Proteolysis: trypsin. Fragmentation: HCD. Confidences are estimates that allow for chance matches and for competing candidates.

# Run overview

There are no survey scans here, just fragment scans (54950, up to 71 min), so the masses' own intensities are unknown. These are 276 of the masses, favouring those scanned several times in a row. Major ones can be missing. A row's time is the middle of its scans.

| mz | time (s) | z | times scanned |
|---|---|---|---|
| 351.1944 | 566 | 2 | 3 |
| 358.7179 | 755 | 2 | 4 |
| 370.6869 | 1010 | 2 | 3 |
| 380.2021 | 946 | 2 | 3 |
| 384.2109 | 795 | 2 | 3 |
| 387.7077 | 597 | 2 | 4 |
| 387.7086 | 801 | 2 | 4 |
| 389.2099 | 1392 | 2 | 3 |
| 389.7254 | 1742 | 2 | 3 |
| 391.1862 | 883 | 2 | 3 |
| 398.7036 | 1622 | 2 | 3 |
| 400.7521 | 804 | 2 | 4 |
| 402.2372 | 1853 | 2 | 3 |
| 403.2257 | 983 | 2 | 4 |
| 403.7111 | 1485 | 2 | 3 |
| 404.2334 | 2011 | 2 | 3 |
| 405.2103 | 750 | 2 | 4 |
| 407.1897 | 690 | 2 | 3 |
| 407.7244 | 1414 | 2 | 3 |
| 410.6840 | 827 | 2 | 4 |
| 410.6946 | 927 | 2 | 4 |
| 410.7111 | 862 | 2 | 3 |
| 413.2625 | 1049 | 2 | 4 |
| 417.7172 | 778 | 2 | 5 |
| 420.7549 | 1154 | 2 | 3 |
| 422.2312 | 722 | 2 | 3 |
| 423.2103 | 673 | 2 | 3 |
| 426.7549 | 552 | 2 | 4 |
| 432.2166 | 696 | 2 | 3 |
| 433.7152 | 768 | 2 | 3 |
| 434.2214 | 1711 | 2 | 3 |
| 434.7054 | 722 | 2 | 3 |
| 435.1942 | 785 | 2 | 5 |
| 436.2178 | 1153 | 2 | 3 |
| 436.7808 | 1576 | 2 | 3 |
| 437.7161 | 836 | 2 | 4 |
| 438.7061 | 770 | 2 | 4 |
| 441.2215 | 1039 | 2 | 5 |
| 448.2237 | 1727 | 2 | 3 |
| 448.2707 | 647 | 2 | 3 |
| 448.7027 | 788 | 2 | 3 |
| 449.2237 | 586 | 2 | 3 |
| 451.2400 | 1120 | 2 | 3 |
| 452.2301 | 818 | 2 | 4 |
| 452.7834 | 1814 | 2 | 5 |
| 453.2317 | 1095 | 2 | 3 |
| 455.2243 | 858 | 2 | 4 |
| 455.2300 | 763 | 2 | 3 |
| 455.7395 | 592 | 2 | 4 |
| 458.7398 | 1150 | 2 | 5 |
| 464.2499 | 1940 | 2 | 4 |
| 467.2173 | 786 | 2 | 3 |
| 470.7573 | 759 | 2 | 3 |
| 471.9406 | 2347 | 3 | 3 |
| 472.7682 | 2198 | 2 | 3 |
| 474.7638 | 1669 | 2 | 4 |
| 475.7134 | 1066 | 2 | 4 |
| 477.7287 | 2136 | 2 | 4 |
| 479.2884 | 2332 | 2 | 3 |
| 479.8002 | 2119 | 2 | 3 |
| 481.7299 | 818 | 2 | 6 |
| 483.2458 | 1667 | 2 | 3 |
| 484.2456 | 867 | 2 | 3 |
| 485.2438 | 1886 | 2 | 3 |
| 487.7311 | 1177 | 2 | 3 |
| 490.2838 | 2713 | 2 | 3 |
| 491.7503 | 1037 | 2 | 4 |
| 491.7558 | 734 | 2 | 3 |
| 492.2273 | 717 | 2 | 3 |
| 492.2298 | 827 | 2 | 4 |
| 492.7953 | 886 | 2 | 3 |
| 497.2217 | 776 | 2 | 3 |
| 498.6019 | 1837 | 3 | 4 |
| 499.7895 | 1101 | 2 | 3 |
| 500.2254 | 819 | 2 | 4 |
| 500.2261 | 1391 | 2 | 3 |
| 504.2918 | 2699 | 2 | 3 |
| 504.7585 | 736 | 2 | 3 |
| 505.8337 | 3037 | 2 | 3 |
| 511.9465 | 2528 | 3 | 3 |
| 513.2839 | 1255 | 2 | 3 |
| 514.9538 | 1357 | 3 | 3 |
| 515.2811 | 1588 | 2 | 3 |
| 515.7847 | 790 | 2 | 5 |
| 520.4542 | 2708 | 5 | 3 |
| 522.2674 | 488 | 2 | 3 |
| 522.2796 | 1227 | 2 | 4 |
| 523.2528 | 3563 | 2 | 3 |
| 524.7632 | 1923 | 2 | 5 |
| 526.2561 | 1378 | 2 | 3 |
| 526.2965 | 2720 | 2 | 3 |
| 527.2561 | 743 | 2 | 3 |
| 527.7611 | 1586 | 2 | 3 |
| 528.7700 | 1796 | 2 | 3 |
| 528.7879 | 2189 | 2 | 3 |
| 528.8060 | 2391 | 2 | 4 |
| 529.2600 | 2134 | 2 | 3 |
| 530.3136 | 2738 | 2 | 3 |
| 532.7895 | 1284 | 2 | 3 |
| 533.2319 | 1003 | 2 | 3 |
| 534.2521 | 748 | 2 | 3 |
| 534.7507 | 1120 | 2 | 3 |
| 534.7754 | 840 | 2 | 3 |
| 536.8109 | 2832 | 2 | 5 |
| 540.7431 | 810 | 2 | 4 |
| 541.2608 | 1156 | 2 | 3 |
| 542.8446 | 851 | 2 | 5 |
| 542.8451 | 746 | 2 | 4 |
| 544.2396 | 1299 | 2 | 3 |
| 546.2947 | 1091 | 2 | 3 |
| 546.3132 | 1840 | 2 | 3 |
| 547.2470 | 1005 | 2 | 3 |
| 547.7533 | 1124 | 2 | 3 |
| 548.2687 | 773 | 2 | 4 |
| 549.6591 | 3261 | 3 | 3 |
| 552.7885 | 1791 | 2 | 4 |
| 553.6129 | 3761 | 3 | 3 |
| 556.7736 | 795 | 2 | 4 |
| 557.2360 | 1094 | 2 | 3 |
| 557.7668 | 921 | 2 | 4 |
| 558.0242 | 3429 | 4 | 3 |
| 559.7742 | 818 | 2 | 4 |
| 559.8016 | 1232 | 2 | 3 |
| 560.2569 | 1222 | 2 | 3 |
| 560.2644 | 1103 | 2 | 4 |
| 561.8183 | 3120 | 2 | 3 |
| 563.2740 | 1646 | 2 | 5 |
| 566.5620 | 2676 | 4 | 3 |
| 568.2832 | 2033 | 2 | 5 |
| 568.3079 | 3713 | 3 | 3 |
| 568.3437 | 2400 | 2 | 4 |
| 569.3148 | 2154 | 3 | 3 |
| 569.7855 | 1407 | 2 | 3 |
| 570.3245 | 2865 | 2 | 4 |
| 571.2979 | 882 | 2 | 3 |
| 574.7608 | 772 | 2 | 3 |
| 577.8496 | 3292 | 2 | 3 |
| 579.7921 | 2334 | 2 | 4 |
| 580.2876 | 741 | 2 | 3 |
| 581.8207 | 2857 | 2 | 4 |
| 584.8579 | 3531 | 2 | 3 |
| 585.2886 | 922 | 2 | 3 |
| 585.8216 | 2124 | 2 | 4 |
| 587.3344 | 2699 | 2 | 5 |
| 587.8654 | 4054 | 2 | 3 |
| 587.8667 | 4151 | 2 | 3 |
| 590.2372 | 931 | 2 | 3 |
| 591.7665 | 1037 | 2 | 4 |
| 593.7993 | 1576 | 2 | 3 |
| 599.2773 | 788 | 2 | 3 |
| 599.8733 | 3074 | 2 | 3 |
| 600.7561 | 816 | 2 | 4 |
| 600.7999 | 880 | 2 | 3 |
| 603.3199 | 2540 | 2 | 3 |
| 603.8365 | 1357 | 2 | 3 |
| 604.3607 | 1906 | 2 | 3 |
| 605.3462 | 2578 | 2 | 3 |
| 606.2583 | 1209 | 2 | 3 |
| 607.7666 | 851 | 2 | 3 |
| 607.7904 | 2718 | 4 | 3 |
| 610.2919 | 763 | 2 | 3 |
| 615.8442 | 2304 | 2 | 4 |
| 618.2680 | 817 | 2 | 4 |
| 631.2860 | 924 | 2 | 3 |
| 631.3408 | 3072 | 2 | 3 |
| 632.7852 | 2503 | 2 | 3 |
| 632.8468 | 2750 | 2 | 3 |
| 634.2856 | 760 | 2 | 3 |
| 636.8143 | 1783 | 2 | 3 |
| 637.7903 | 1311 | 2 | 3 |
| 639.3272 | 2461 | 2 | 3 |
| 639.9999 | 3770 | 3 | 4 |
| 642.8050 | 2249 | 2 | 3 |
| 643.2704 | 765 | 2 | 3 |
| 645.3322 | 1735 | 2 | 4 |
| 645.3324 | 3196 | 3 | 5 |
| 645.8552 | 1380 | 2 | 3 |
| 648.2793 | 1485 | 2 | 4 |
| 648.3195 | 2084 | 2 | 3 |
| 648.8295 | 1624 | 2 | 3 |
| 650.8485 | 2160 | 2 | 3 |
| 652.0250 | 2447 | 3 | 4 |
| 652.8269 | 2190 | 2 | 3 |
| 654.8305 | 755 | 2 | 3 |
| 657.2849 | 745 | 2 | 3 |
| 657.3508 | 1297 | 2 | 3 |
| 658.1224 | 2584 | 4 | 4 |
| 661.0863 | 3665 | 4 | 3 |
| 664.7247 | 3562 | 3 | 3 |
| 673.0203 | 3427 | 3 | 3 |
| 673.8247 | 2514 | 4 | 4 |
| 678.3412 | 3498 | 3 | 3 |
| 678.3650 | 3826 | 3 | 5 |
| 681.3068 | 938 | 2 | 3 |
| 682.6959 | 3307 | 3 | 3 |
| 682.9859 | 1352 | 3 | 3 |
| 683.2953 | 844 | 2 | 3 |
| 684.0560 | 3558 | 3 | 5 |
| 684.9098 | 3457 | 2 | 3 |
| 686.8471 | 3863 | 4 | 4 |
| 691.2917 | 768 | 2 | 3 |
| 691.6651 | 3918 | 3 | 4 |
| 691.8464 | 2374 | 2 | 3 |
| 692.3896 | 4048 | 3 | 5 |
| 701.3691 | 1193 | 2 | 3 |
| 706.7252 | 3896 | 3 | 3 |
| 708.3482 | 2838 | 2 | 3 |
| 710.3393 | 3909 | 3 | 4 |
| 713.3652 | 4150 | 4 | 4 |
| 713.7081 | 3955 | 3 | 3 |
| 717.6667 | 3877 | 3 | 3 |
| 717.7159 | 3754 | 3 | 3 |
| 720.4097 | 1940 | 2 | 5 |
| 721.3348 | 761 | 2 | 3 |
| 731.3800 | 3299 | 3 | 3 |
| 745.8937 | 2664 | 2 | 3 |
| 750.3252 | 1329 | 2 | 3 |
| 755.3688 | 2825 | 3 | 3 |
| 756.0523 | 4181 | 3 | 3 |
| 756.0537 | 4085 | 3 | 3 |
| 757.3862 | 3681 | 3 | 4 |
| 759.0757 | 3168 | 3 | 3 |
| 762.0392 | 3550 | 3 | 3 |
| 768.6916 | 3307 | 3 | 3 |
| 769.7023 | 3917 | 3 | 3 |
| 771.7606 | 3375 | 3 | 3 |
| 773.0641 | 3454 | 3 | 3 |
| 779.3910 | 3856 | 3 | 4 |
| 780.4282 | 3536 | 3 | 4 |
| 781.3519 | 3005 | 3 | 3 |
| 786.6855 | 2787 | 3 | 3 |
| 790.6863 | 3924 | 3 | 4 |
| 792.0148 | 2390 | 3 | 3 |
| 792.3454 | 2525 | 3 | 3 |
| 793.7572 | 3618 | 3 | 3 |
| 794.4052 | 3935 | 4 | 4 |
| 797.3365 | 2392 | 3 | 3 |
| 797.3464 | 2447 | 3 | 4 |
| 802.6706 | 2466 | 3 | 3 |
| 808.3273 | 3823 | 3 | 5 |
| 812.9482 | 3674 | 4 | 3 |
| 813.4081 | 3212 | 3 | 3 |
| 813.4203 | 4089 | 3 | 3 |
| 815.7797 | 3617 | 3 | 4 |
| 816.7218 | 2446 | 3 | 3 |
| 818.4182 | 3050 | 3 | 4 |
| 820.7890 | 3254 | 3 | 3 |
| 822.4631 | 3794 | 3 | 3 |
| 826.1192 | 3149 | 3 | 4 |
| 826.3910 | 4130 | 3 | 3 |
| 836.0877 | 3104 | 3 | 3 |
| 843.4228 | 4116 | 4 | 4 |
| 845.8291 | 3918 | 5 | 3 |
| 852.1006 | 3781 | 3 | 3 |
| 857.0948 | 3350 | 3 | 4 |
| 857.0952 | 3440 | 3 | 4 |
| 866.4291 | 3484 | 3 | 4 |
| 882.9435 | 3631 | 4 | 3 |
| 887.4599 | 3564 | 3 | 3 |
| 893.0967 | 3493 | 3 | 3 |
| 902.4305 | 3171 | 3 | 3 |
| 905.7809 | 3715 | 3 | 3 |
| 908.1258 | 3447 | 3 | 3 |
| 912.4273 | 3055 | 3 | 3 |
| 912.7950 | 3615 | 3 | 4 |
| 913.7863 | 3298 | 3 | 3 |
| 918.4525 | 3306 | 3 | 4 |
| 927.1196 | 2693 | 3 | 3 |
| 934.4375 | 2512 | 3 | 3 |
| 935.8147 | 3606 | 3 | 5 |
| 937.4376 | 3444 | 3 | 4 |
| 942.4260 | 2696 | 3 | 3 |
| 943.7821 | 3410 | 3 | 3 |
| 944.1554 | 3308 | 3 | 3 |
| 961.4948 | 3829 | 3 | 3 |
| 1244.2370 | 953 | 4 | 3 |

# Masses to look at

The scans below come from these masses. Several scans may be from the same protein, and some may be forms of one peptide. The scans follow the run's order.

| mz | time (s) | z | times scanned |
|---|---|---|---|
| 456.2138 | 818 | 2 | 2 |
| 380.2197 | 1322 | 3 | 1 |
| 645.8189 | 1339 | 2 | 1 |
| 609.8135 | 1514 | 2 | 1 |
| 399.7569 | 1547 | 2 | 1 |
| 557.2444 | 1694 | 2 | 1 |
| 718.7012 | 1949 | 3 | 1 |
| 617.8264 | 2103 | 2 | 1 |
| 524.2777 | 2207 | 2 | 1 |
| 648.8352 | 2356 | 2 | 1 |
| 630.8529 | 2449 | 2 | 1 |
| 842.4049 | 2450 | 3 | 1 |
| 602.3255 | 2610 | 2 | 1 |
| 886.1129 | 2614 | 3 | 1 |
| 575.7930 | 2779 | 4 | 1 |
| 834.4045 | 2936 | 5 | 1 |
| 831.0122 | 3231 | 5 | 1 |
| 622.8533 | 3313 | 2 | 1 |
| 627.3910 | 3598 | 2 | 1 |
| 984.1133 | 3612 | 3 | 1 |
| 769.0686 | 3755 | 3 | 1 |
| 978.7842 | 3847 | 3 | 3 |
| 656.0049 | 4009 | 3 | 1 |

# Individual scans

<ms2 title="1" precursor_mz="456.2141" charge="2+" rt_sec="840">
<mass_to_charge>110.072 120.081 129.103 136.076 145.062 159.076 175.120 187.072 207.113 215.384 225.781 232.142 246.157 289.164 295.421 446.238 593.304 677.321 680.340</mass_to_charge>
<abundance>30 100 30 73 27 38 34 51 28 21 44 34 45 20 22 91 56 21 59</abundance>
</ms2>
Call: GSSSFAEAR 99%
Matched peaks:
ion	m/z
Imm-F	120.081
b2	145.062
y1	175.120
y2	246.157
y4	446.238
y5	593.304
y6	680.340

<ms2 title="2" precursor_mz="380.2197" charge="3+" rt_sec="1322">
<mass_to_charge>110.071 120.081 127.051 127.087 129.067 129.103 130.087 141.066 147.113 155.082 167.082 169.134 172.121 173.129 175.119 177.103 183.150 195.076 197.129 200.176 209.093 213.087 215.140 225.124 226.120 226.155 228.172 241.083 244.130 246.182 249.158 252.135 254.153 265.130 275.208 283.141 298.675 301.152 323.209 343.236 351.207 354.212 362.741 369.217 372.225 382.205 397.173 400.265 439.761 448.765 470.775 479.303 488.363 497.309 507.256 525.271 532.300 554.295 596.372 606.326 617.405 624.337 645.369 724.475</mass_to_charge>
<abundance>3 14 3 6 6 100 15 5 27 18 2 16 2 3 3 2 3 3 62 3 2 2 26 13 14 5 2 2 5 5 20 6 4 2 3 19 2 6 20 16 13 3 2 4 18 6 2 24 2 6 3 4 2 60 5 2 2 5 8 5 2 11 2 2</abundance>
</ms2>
Call: ELGDKVPGPVK 99%
Matched peaks:
ion	m/z
y1-H2O	129.103
y1-NH3	130.087
y1	147.113
y3²⁺	172.121
a2	215.140
b2-H2O	225.124
y2-H2O	228.172
y2	246.182
y5²⁺	249.158
int PGP	252.135
int VPG	254.153
int GDK	301.152
y3	343.236
int VPGP	351.207
y7²⁺	362.741
b4-H2O	397.173
y9-H2O²⁺	439.761
y9²⁺	448.765
y5	497.309
b5-H2O	525.271
b6-H2O	624.337
y7	724.475

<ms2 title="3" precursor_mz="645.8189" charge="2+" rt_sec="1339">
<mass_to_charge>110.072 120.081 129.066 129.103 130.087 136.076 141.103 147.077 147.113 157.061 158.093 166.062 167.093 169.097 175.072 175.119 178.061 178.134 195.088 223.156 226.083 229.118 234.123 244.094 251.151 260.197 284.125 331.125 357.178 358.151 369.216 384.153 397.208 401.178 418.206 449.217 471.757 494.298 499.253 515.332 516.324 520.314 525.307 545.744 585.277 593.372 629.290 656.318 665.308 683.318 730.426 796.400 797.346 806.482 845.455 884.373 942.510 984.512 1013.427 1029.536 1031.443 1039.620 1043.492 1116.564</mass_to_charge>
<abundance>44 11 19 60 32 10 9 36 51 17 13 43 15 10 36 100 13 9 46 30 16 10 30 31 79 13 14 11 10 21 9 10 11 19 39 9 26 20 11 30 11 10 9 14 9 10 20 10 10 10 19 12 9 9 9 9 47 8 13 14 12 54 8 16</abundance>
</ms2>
Call: SSSSPDHVSFIK 99%
Matched peaks:
ion	m/z
Imm-H	110.072
Imm-F	120.081
y1-H2O	129.103
y1-NH3	130.087
a2	147.077
y1	147.113
b2-H2O	157.061
b2	175.072
b3-H2O	244.094
y2	260.197
b4-H2O	331.125
int PDHV	449.217
y8²⁺	471.757
y4	494.298
y5	593.372
int PDHVSF	683.318
y6	730.426
b8	797.346
y7	845.455
b9	884.373
y8	942.510
b10-H2O	1013.427
y9	1029.536
b10	1031.443
y10	1116.564

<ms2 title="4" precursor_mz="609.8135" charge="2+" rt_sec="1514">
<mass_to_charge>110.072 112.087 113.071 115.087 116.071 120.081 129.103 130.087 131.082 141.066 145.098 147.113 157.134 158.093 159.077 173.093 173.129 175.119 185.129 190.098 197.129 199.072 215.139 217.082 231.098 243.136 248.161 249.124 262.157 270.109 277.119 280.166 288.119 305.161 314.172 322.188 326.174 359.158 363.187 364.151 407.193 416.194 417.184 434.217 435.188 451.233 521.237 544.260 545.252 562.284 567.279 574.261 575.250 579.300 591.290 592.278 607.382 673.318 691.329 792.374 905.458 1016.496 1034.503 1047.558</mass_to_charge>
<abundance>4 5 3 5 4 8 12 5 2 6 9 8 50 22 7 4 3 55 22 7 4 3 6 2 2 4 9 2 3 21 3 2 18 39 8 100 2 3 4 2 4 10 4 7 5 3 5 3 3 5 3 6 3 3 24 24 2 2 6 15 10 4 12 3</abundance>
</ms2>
Call: AIELTEQADTK 99%
Matched peaks:
ion	m/z
y1-H2O	129.103
y1-NH3	130.087
y1	147.113
a2	157.134
b2	185.129
y2	248.161
int ADT-H2O	270.109
int ADT	288.119
b3	314.172
int TEQ	359.158
y3	363.187
y5	562.284
y6-H2O	673.318
y6	691.329
y7	792.374
y8	905.458
y9-H2O	1016.496
y9	1034.503

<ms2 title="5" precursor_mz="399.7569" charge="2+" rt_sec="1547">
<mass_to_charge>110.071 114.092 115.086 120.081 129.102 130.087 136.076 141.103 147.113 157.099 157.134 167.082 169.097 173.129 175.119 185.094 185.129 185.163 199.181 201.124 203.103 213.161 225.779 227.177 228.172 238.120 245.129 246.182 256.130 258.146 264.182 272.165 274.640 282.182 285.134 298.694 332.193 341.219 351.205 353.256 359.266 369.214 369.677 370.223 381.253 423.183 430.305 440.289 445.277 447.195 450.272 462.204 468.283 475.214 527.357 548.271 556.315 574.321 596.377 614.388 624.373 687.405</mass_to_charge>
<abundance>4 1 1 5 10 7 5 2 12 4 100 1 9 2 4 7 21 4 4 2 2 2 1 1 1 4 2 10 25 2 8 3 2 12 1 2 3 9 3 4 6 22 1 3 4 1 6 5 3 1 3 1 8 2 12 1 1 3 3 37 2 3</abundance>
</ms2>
Call: AISPALVK 99%
Matched peaks:
ion	m/z
y1-H2O	129.102
y1-NH3	130.087
int PA-CO	141.103
y1	147.113
int SP-CO	157.099
a2	157.134
int SP-H2O	167.082
int PA	169.097
int IS-CO	173.129
int SP	185.094
b2	185.129
int IS	201.124
int LV	213.161
y2-H2O	228.172
int SPA-H2O	238.120
y2	246.182
int SPA	256.130
y5²⁺	264.182
b3	272.165
int PAL	282.182
y6-H2O²⁺	298.694
a4	341.219
b4-H2O	351.205
y3	359.266
b4	369.214
int PALV	381.253
y4	430.305
y5	527.357
y6-H2O	596.377
y6	614.388

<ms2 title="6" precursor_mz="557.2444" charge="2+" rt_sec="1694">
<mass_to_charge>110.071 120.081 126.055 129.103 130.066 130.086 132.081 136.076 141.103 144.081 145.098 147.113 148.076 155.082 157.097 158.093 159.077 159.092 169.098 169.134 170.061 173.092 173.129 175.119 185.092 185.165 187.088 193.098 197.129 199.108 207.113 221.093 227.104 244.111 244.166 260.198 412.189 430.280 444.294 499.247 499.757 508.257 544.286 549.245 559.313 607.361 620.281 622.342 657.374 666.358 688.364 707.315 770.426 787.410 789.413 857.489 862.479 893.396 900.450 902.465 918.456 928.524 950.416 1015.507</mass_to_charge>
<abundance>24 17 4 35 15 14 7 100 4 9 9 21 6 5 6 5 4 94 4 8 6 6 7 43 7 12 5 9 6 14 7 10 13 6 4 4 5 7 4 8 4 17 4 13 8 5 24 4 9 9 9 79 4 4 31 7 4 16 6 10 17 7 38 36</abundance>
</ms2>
Call: YGWSANMER 99%
Matched peaks:
ion	m/z
Imm-Y	136.076
y1-NH3	158.093
int SA	159.077
Imm-W	159.092
y1	175.119
a2	193.098
b2	221.093
y4	549.245
y5	620.281
y6	707.315
y7	893.396
y8	950.416

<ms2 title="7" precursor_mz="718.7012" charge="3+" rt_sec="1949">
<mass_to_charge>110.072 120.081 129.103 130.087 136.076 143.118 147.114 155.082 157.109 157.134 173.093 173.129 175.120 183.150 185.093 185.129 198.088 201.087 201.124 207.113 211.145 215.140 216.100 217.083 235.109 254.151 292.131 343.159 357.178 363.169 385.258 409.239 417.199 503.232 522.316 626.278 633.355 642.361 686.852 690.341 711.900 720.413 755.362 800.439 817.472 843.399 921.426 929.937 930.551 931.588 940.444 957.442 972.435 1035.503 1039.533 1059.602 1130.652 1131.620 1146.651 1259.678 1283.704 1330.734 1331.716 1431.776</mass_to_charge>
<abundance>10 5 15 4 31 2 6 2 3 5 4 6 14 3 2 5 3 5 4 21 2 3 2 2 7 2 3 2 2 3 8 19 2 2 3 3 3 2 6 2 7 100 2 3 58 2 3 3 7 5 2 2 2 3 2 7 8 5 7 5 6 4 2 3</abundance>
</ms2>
Call: AYQSATTTAEAELPPTHPIR 99%
Matched peaks:
ion	m/z
Imm-H	110.072
Imm-Y	136.076
int AT-H2O	155.082
y1-H2O	157.109
int AT	173.093
y1	175.120
int LP-CO	183.150
int QS-H2O	198.088
int AE	201.087
a2	207.113
int LP	211.145
int QS	216.100
b2	235.109
int YQ	292.131
b3	363.169
y3	385.258
y7²⁺	409.239
b5-H2O	503.232
y4	522.316
y6	720.413
y7-NH3	800.439
y7	817.472
y8	930.551
y9	1059.602
y10	1130.652
y11	1259.678
y12	1330.734
y13	1431.776

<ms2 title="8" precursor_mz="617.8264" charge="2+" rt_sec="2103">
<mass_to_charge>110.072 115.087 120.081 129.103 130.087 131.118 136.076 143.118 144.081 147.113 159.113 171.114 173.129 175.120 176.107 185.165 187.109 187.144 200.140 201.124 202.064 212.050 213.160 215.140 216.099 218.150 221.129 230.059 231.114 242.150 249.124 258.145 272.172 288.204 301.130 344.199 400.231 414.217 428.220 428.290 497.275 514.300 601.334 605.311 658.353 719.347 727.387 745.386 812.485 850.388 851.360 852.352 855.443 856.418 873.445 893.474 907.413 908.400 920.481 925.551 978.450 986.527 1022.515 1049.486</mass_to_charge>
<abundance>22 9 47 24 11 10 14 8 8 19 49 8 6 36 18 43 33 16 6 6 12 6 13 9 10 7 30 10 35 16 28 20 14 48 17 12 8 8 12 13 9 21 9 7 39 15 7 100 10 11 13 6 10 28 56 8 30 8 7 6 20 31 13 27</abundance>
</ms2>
Call: FTLQSGSPELR 99%
Matched peaks:
ion	m/z
Imm-F	120.081
y1	175.120
int TL-CO	187.144
int TL	215.140
int QS	216.099
a2	221.129
b2-H2O	231.114
int LQ	242.150
b2	249.124
y2	288.204
b3-H2O	344.199
y8-H2O²⁺	428.220
y4-NH3	497.275
y4	514.300
y5	601.334
y6	658.353
y7	745.386
y8-H2O	855.443
y8-NH3	856.418
y8	873.445
y9	986.527

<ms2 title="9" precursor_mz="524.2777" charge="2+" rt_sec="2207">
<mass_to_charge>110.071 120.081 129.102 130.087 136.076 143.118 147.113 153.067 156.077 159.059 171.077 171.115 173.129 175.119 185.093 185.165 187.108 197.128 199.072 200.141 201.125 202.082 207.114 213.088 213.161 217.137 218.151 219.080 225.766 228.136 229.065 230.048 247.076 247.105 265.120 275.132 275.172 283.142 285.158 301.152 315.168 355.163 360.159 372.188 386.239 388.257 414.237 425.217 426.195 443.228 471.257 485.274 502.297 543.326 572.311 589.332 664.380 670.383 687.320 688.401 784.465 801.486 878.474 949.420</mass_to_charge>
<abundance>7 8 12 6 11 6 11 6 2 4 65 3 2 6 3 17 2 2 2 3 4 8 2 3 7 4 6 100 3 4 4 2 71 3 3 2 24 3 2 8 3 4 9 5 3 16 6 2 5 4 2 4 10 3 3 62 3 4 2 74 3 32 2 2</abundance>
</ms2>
Call: DMIVSNLGAK 99%
Matched peaks:
ion	m/z
y1-H2O	129.102
y1-NH3	130.087
int LG-CO	143.118
y1	147.113
int LG	171.115
int IV-CO	185.165
int VS	187.108
y2-H2O	200.141
y2-NH3	201.125
int SN	202.082
int IV	213.161
y2	218.151
a2	219.080
int NL	228.136
b2-H2O	229.065
b2	247.076
y3	275.172
int VSN-H2O	283.142
int NLG	285.158
int VSN	301.152
int SNL	315.168
b3	360.159
int SNLG	372.188
y4	388.257
int IVSN	414.237
y5-NH3	485.274
y5	502.297
y6-NH3	572.311
y6	589.332
y7	688.401
y8-NH3	784.465
y8	801.486

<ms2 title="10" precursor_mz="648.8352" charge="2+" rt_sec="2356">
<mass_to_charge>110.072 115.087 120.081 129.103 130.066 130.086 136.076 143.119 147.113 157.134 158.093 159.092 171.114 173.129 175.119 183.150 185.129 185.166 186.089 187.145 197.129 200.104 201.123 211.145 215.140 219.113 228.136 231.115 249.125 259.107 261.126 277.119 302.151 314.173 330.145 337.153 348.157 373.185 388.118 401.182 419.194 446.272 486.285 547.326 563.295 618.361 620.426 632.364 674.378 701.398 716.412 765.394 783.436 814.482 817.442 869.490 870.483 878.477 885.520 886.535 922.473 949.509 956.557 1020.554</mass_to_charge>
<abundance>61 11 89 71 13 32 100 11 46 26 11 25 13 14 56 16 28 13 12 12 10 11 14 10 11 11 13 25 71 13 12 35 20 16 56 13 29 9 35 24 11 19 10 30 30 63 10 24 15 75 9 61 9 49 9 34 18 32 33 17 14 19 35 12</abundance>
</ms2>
Call: EFAAIM[+15.9949]ATGTLR 99%
Matched peaks:
ion	m/z
Imm-F	120.081
y1-NH3	158.093
y1	175.119
a2	249.125
b2-H2O	259.107
b2	277.119
b3-H2O	330.145
b3	348.157
b4-H2O	401.182
b4	419.194
y4	446.272
y5	547.326
y6	618.361
y7-CH4SO	701.398
y7	765.394
y8-CH4SO	814.482
y8	878.477
y9-CH4SO	885.520
y9	949.509
y10-CH4SO	956.557
y10	1020.554

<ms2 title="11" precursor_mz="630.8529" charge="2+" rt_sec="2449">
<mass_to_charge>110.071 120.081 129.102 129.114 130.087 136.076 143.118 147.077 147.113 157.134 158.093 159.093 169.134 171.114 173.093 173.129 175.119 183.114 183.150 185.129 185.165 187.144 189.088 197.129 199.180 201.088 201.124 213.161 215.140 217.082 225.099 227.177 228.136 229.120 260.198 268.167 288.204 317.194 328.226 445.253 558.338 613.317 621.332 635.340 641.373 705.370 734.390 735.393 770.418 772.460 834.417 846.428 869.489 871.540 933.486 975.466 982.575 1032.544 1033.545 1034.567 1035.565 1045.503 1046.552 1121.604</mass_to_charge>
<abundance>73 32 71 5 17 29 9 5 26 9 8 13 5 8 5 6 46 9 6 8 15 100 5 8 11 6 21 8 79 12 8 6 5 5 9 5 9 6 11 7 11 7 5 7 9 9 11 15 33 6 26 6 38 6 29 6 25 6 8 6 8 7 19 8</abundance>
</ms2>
Call: TLIVEM[+15.9949]LQAAR 99%
Matched peaks:
ion	m/z
Imm-R	129.114
y1-NH3	158.093
y1	175.119
a2	187.144
b2-H2O	197.129
b2	215.140
y3	317.194
b3	328.226
y4	445.253
y5	558.338
y6-CH4SO	641.373
y6	705.370
y7-CH4SO	770.418
y7	834.417
y8-CH4SO	869.489
y8	933.486
y9-CH4SO	982.575

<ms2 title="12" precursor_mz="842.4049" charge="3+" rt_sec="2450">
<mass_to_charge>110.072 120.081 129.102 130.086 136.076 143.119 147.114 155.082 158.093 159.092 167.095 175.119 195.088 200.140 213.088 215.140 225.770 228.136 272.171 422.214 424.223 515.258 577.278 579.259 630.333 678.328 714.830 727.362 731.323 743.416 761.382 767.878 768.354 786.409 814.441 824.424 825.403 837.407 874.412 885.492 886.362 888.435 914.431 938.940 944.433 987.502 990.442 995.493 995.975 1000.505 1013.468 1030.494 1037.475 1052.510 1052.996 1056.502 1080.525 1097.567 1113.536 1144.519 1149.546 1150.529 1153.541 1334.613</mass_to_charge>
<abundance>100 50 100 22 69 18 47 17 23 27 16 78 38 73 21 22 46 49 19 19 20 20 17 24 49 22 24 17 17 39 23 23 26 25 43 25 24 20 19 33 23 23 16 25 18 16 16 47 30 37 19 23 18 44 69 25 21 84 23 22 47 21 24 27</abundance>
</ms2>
Call: NLGHNLENVASQEPDAALGNGGLGR with a sodium ion in place of a proton (+21.982 Da) (unlocalised) 90%
Matched peaks:
ion	m/z
Imm-H	110.072
y1-NH3	158.093
int GH-CO	167.095
y1	175.119
int GH	195.088
a2	200.140
int PD	213.088
b2	228.136
b4	422.214
y7	630.333
b13²⁺	714.830
y8	743.416
y16²⁺	767.878
y9	814.441
y18²⁺	874.412
y10	885.492
y19²⁺	938.940
y20²⁺	995.493
y11	1000.505
y21²⁺	1052.510
y12-NH3	1080.525
y12	1097.567
b11	1149.546

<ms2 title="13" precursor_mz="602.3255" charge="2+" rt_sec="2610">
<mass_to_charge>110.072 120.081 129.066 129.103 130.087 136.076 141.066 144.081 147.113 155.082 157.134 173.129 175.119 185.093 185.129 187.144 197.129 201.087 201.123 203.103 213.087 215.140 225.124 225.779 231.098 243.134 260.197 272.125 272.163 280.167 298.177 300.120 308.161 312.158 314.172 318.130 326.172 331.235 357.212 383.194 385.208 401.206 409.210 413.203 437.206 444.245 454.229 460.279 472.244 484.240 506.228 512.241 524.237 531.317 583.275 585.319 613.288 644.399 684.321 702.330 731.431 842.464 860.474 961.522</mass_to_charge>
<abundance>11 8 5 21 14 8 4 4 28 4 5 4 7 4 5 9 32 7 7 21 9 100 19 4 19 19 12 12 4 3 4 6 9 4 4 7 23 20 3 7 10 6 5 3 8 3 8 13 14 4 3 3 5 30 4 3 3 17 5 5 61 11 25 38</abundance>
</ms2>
Call: ELTESLAEAIK 99%
Matched peaks:
ion	m/z
y1-H2O	129.103
y1-NH3	130.087
y1	147.113
int LA-CO	157.134
int SL-CO	173.129
int LA	185.129
int AE	201.087
int SL	201.123
int TE-CO	203.103
int TE-H2O	213.087
a2	215.140
b2-H2O	225.124
int TE	231.098
b2	243.134
y2	260.197
int AEA	272.125
int SLA	272.163
int TES-H2O	300.120
int LAE	314.172
int TES	318.130
b3-H2O	326.172
y3	331.235
y7-H2O²⁺	357.212
int LAEA	385.208
int ESLA	401.206
y4	460.279
y5	531.317
y6	644.399
y7	731.431
y8-H2O	842.464
y8	860.474
y9	961.522

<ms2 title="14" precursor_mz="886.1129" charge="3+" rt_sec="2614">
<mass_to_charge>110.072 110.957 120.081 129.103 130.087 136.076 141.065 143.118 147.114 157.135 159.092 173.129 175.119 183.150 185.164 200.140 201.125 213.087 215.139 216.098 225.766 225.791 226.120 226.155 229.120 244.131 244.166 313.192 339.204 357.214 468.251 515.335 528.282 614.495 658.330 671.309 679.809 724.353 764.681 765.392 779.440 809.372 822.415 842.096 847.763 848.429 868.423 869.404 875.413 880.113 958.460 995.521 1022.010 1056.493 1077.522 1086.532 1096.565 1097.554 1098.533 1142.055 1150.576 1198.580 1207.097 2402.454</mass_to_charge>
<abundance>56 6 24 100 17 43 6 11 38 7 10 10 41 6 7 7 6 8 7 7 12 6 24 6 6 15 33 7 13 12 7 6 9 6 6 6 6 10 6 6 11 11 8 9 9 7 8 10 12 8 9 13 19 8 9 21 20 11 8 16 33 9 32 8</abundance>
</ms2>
Call: DKLQEQGFREESITSETYLNLR 90%
Matched peaks:
ion	m/z
Imm-F	120.081
Imm-Y	136.076
int SI-CO	173.129
y1	175.119
int SI	201.125
int IT	215.139
b2-H2O	226.120
b2	244.131
b3-H2O	339.204
b3	357.214
b4-NH3	468.251
y4	515.335
b12²⁺	724.353
y6	779.440
b14-H2O²⁺	822.415
precursor-H2O³⁺	880.113
y8	995.521
y17²⁺	1022.010
y18-H2O²⁺	1077.522
y18²⁺	1086.532
y9	1096.565
y19-NH3²⁺	1142.055
y19²⁺	1150.576
y20-NH3²⁺	1198.580
y20²⁺	1207.097

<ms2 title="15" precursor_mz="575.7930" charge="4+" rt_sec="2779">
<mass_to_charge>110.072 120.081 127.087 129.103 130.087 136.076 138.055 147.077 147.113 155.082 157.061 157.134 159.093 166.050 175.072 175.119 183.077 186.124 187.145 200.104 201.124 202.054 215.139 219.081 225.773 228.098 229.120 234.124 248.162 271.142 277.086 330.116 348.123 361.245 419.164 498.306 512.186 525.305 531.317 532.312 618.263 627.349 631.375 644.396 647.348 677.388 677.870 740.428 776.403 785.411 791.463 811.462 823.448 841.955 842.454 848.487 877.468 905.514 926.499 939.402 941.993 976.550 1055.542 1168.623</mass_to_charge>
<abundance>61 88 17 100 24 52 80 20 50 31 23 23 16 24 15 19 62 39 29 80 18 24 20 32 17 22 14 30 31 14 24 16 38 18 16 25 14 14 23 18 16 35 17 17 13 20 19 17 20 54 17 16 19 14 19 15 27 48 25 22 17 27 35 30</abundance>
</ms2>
Call: AQAM[+15.9949]EAISEGKLEDAIEHLTK 99%
Matched peaks:
ion	m/z
Imm-H	110.072
y1-H2O	129.103
y1-NH3	130.087
y1	147.113
b2-NH3	183.077
b2	200.104
y2	248.162
b3	271.142
int AM[+15.9949]E-H2O	330.116
int AM[+15.9949]E	348.123
y3	361.245
int AM[+15.9949]EA	419.164
y4	498.306
b6	618.263
y5	627.349
y6	740.428
y14-H2O²⁺	776.403
y14²⁺	785.411
y7	811.462
y15²⁺	841.955
y15²⁺ M+1	842.454
y16²⁺	877.468
y8	926.499
y17²⁺	941.993
y9	1055.542
y10	1168.623

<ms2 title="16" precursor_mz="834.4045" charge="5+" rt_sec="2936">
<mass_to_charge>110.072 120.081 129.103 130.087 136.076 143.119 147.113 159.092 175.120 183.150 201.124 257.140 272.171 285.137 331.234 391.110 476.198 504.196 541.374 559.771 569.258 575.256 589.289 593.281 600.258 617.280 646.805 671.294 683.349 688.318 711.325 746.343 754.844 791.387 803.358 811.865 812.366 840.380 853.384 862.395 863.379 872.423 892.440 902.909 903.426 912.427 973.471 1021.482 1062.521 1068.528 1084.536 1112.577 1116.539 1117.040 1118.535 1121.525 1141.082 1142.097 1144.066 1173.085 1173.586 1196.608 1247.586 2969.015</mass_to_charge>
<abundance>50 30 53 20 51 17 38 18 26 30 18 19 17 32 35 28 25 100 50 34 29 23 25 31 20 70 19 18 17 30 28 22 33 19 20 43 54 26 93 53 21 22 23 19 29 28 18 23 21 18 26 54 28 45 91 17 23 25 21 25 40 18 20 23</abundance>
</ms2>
Call: HFVGDGGTLHGVDESNTVISSNSLFSIHM[+15.9949]PAYYDSLRK isolated at M+1 85%
Matched peaks:
ion	m/z
Imm-H	110.072
Imm-F	120.081
y1-H2O	129.103
y1-NH3	130.087
Imm-Y	136.076
y1	147.113
a2	257.140
b2	285.137
b17³⁺	575.256
b12²⁺	589.289
b13²⁺	646.805
b14²⁺	711.325
b15²⁺	754.844
b16-NH3²⁺	803.358
b16²⁺	811.865
b16²⁺ M+1	812.366
b17-H2O²⁺	853.384
b17²⁺	862.395
y14²⁺	872.423
b18-H2O²⁺	902.909
b18-NH3²⁺	903.426
b10	1021.482
y19-CH4SO²⁺	1084.536
y9	1112.577
y19²⁺	1116.539
y19²⁺ M+1	1117.040
y20-CH4SO²⁺	1141.082
y20²⁺	1173.085
y20²⁺ M+1	1173.586

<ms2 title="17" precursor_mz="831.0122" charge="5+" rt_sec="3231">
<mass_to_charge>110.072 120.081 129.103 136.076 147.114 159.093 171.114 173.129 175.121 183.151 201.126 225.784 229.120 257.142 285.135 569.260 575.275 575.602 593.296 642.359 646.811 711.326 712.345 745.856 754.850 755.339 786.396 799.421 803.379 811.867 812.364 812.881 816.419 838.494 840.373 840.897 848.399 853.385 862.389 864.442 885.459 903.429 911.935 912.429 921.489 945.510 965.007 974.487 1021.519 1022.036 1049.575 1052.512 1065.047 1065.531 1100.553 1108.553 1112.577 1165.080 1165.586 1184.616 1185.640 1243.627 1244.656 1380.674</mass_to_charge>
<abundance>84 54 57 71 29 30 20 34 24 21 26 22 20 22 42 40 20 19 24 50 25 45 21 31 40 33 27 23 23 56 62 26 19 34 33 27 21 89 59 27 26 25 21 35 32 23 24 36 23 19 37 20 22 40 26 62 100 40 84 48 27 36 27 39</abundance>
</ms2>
Call: HFVGDGGTLHGVDESNTVISSNSLFSIHMPAYYDSLRK 90%
Matched peaks:
ion	m/z
Imm-H	110.072
Imm-F	120.081
y1-H2O	129.103
Imm-Y	136.076
y1	147.114
int TV-CO	173.129
int TV	201.126
a2	257.142
b2	285.135
b17³⁺	575.275
b13²⁺	646.811
b14²⁺	711.326
b15-H2O²⁺	745.856
b15²⁺	754.850
b16²⁺	811.867
b16²⁺ M+1	812.364
b17-H2O²⁺	853.385
b17²⁺	862.389
y14²⁺	864.442
b18-NH3²⁺	903.429
b18²⁺	911.935
b18²⁺ M+1	912.429
y17²⁺	1021.519
y18²⁺	1065.047
y19²⁺	1108.553
y9	1112.577
y20²⁺	1165.080
y20²⁺ M+1	1165.586
y10	1243.627
y11	1380.674

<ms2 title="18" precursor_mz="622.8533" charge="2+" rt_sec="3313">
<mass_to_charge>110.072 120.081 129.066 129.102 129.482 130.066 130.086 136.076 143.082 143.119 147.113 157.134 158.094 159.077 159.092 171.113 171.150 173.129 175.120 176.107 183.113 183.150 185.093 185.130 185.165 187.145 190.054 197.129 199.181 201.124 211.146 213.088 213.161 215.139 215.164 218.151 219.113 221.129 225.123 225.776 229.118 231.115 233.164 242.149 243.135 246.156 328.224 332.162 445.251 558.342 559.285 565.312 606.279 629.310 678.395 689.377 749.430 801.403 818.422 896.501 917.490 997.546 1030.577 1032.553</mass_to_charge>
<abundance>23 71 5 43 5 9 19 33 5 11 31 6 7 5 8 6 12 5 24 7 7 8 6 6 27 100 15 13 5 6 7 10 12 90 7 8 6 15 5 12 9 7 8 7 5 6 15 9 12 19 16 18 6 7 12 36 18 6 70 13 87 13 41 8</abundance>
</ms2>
Compared with scan 11, the neutral mass is about 16.00 Da lighter. The peaks in common include that scan's b2, b3, y1, y4 and y5. Shifted by that mass: scan 11's y6 to 689.377, y7 to 818.422, y8 to 917.490.
Call: TLIVEMLQAAR 99%
Matched peaks:
ion	m/z
int AA	143.082
y1-NH3	158.094
y1	175.120
int IV-CO	185.165
a2	187.145
b2-H2O	197.129
int VE-CO	201.124
int IV	213.161
b2	215.139
int VE	229.118
int LQ	242.149
y2	246.156
b3	328.224
y4	445.251
y5	558.342
y6	689.377
y7-NH3	801.403
y7	818.422
y8	917.490
y9	1030.577
Likely co-fragmented peptide: FTTFALSGFVR (2+, m/z 623.33): y5 565.312, y6 678.395, y7 749.430, y8 896.501, y9 997.546

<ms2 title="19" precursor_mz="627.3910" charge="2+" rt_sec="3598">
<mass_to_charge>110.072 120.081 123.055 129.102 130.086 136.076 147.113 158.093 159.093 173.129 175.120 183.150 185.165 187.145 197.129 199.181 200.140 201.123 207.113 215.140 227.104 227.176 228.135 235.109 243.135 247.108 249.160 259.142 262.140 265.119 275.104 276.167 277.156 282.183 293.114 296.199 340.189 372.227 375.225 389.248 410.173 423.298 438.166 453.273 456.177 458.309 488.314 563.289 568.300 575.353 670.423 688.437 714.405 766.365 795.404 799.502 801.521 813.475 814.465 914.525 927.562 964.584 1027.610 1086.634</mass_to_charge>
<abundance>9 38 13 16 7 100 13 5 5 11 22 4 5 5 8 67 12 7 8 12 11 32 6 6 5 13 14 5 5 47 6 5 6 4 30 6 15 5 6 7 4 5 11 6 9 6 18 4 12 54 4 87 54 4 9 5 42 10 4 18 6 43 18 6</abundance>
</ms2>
Call: LIITVPELLDK 99%
Matched peaks:
ion	m/z
y1-H2O	129.102
y1-NH3	130.086
y1	147.113
a2	199.181
b2	227.176
y2	262.140
int PEL	340.189
y3	375.225
b4-H2O	423.298
int PELL	453.273
y4	488.314
int PELLD	568.300
y6	714.405
y7	813.475
y8	914.525
y9	1027.610

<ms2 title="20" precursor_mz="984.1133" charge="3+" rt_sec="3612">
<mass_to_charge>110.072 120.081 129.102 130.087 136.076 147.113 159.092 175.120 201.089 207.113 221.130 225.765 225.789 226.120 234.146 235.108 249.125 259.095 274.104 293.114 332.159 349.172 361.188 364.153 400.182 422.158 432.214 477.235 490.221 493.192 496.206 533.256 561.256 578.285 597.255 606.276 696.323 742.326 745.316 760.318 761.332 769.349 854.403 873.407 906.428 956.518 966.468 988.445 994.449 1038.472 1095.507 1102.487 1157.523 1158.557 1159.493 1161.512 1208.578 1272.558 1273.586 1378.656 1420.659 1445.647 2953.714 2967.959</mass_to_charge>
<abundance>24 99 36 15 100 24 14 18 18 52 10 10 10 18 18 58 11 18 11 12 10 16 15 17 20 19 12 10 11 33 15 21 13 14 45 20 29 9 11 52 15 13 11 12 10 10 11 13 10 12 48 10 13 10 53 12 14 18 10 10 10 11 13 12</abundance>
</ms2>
Call: AYEELYGPAYSGETFLGNDIYTM[+15.9949]DSK 90%
Matched peaks:
ion	m/z
Imm-F	120.081
y1-H2O	129.102
y1-NH3	130.087
Imm-Y	136.076
y1	147.113
a2	207.113
int TF-CO	221.130
int GPA	226.120
y2	234.146
b2	235.108
int TF	249.125
int EE	259.095
int SGE	274.104
int YE	293.114
int PAY	332.159
y3	349.172
b3	364.153
int LGND	400.182
int YEE	422.158
b4	493.192
y4	496.206
y5-CH4SO	533.256
a5	578.285
y5	597.255
b5	606.276
y6-CH4SO	696.323
y6	760.318
b6	769.349
y7	873.407
y8	988.445
b9	994.449
y9-CH4SO	1038.472
y9	1102.487
b10	1157.523
y10	1159.493
y11-CH4SO	1208.578
y11	1272.558

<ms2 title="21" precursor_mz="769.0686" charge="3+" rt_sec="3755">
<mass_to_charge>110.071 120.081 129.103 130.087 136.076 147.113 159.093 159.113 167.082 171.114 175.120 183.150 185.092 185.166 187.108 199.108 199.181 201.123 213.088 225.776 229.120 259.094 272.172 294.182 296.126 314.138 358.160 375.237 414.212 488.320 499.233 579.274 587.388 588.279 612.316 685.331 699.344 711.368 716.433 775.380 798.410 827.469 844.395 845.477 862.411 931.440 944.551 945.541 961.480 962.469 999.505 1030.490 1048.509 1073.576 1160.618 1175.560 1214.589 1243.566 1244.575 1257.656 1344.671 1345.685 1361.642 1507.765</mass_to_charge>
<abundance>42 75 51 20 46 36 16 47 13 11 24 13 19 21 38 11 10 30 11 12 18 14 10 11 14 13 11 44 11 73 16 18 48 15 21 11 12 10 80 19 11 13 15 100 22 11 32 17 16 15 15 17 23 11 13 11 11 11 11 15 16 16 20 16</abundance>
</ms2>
Call: VSPTYHLYSPSEVEEVISRL 90%
Matched peaks:
ion	m/z
Imm-H	110.071
Imm-Y	136.076
a2	159.113
int SP-H2O	167.082
int PT-CO	171.114
int SP	185.092
b2	187.108
int PT	199.108
int IS	201.123
int EV	229.120
int EE	259.094
int PSE-H2O	296.126
int PSE	314.138
int EVE	358.160
y3	375.237
int YHL	414.212
y4	488.320
int PTYH	499.233
y5	587.388
int PTYHL	612.316
b6	685.331
y6	716.433
int PTYHLY	775.380
b7	798.410
y7-H2O	827.469
y7	845.477
y8	944.551
b8	961.480
b9-H2O	1030.490
b9	1048.509
y9	1073.576
y10	1160.618
b11-H2O	1214.589
y11	1257.656
b12	1361.642
y13	1507.765

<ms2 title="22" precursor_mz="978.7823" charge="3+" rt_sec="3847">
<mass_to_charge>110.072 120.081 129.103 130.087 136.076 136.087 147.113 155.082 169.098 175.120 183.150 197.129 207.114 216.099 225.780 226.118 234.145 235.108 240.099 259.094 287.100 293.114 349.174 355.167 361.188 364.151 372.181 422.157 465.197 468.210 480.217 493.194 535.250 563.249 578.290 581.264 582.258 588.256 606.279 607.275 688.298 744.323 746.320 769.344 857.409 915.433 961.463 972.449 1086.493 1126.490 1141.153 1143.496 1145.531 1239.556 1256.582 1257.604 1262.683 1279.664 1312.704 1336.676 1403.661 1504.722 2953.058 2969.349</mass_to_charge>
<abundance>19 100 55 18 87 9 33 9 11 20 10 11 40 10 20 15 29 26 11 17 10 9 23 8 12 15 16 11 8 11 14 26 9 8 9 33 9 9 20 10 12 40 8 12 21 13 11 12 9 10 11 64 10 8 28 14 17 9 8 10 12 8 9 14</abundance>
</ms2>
Relative to scan 20, the neutral mass is about 15.99 Da lighter. Recurring here: scan 20's b2, b3, b4, b5, b6, y1, y2 and y3. Shifted by that mass: scan 20's y4 to 480.217, y5 to 581.264, y6 to 744.323, y7 to 857.409, y8 to 972.449.
Call: AYEELYGPAYSGETFLGNDIYTMDSK 90%
Matched peaks:
ion	m/z
Imm-F	120.081
y1-H2O	129.103
y1-NH3	130.087
Imm-Y	136.076
y1	147.113
int GP	155.082
int PA	169.098
a2	207.114
int GPA	226.118
y2	234.145
b2	235.108
int EE	259.094
int GND	287.100
int YE	293.114
y3	349.174
b3	364.151
int EEL	372.181
int YEE	422.157
a4	465.197
y4	480.217
b4	493.194
y5-H2O	563.249
y5	581.264
b5-H2O	588.256
b5	606.279
y6	744.323
b6	769.344
y7	857.409
y8	972.449
y9	1086.493
y10-NH3	1126.490
y10	1143.496
y11-NH3	1239.556
y11	1256.582
y12	1403.661
y13	1504.722

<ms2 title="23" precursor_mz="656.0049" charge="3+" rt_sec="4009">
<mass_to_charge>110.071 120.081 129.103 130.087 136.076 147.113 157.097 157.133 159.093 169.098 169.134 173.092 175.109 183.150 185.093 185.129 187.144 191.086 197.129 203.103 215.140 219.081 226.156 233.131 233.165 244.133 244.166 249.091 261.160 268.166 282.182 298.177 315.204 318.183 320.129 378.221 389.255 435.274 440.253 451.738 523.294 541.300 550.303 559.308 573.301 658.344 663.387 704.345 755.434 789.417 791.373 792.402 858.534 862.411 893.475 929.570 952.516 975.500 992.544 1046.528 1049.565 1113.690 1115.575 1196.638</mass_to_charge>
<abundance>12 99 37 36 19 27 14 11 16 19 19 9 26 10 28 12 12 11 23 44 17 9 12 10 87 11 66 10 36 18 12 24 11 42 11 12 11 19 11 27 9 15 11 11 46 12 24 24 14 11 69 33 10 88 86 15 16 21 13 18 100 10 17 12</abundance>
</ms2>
Call: TTLTAALTM[+15.9949]ALASMGNSAPK 99%
Matched peaks:
ion	m/z
y1-H2O	129.103
y1-NH3	130.087
y1	147.113
a2	175.109
b2-H2O	185.093
b2	203.103
y2-H2O	226.156
y2	244.166
b3-H2O	298.177
y3	315.204
int TM[+15.9949]A	320.129
b6-H2O	541.300
b6	559.308
y6	573.301
y7	704.345
b8-H2O	755.434
y8	791.373
y9	862.411
y10	975.500
y11	1046.528

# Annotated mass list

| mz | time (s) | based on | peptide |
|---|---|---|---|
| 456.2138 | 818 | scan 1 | GSSSFAEAR |
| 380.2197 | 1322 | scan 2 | ELGDKVPGPVK |
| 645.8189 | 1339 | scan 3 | SSSSPDHVSFIK |
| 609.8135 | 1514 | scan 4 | AIELTEQADTK |
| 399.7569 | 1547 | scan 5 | AISPALVK |
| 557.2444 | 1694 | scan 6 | YGWSANMER |
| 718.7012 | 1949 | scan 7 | AYQSATTTAEAELPPTHPIR |
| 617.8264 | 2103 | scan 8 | FTLQSGSPELR |
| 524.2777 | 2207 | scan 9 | DMIVSNLGAK |
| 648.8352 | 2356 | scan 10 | EFAAIM[+15.9949]ATGTLR |
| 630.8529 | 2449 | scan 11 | TLIVEM[+15.9949]LQAAR |
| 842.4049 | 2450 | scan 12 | NLGHNLENVASQEPDAALGNGGLGR, carrying a sodium ion in place of a proton (+21.982 Da) at an undetermined site |
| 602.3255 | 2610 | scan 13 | ELTESLAEAIK |
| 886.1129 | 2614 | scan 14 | DKLQEQGFREESITSETYLNLR |
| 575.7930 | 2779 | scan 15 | AQAM[+15.9949]EAISEGKLEDAIEHLTK |
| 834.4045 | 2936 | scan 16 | HFVGDGGTLHGVDESNTVISSNSLFSIHM[+15.9949]PAYYDSLRK isolated at M+1 |
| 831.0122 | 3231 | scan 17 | HFVGDGGTLHGVDESNTVISSNSLFSIHMPAYYDSLRK |
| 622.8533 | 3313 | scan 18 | TLIVEMLQAAR |
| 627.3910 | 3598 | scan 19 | LIITVPELLDK |
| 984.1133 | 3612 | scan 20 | AYEELYGPAYSGETFLGNDIYTM[+15.9949]DSK |
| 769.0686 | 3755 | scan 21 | VSPTYHLYSPSEVEEVISRL |
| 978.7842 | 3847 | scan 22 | AYEELYGPAYSGETFLGNDIYTMDSK |
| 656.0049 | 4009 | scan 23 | TTLTAALTM[+15.9949]ALASMGNSAPK |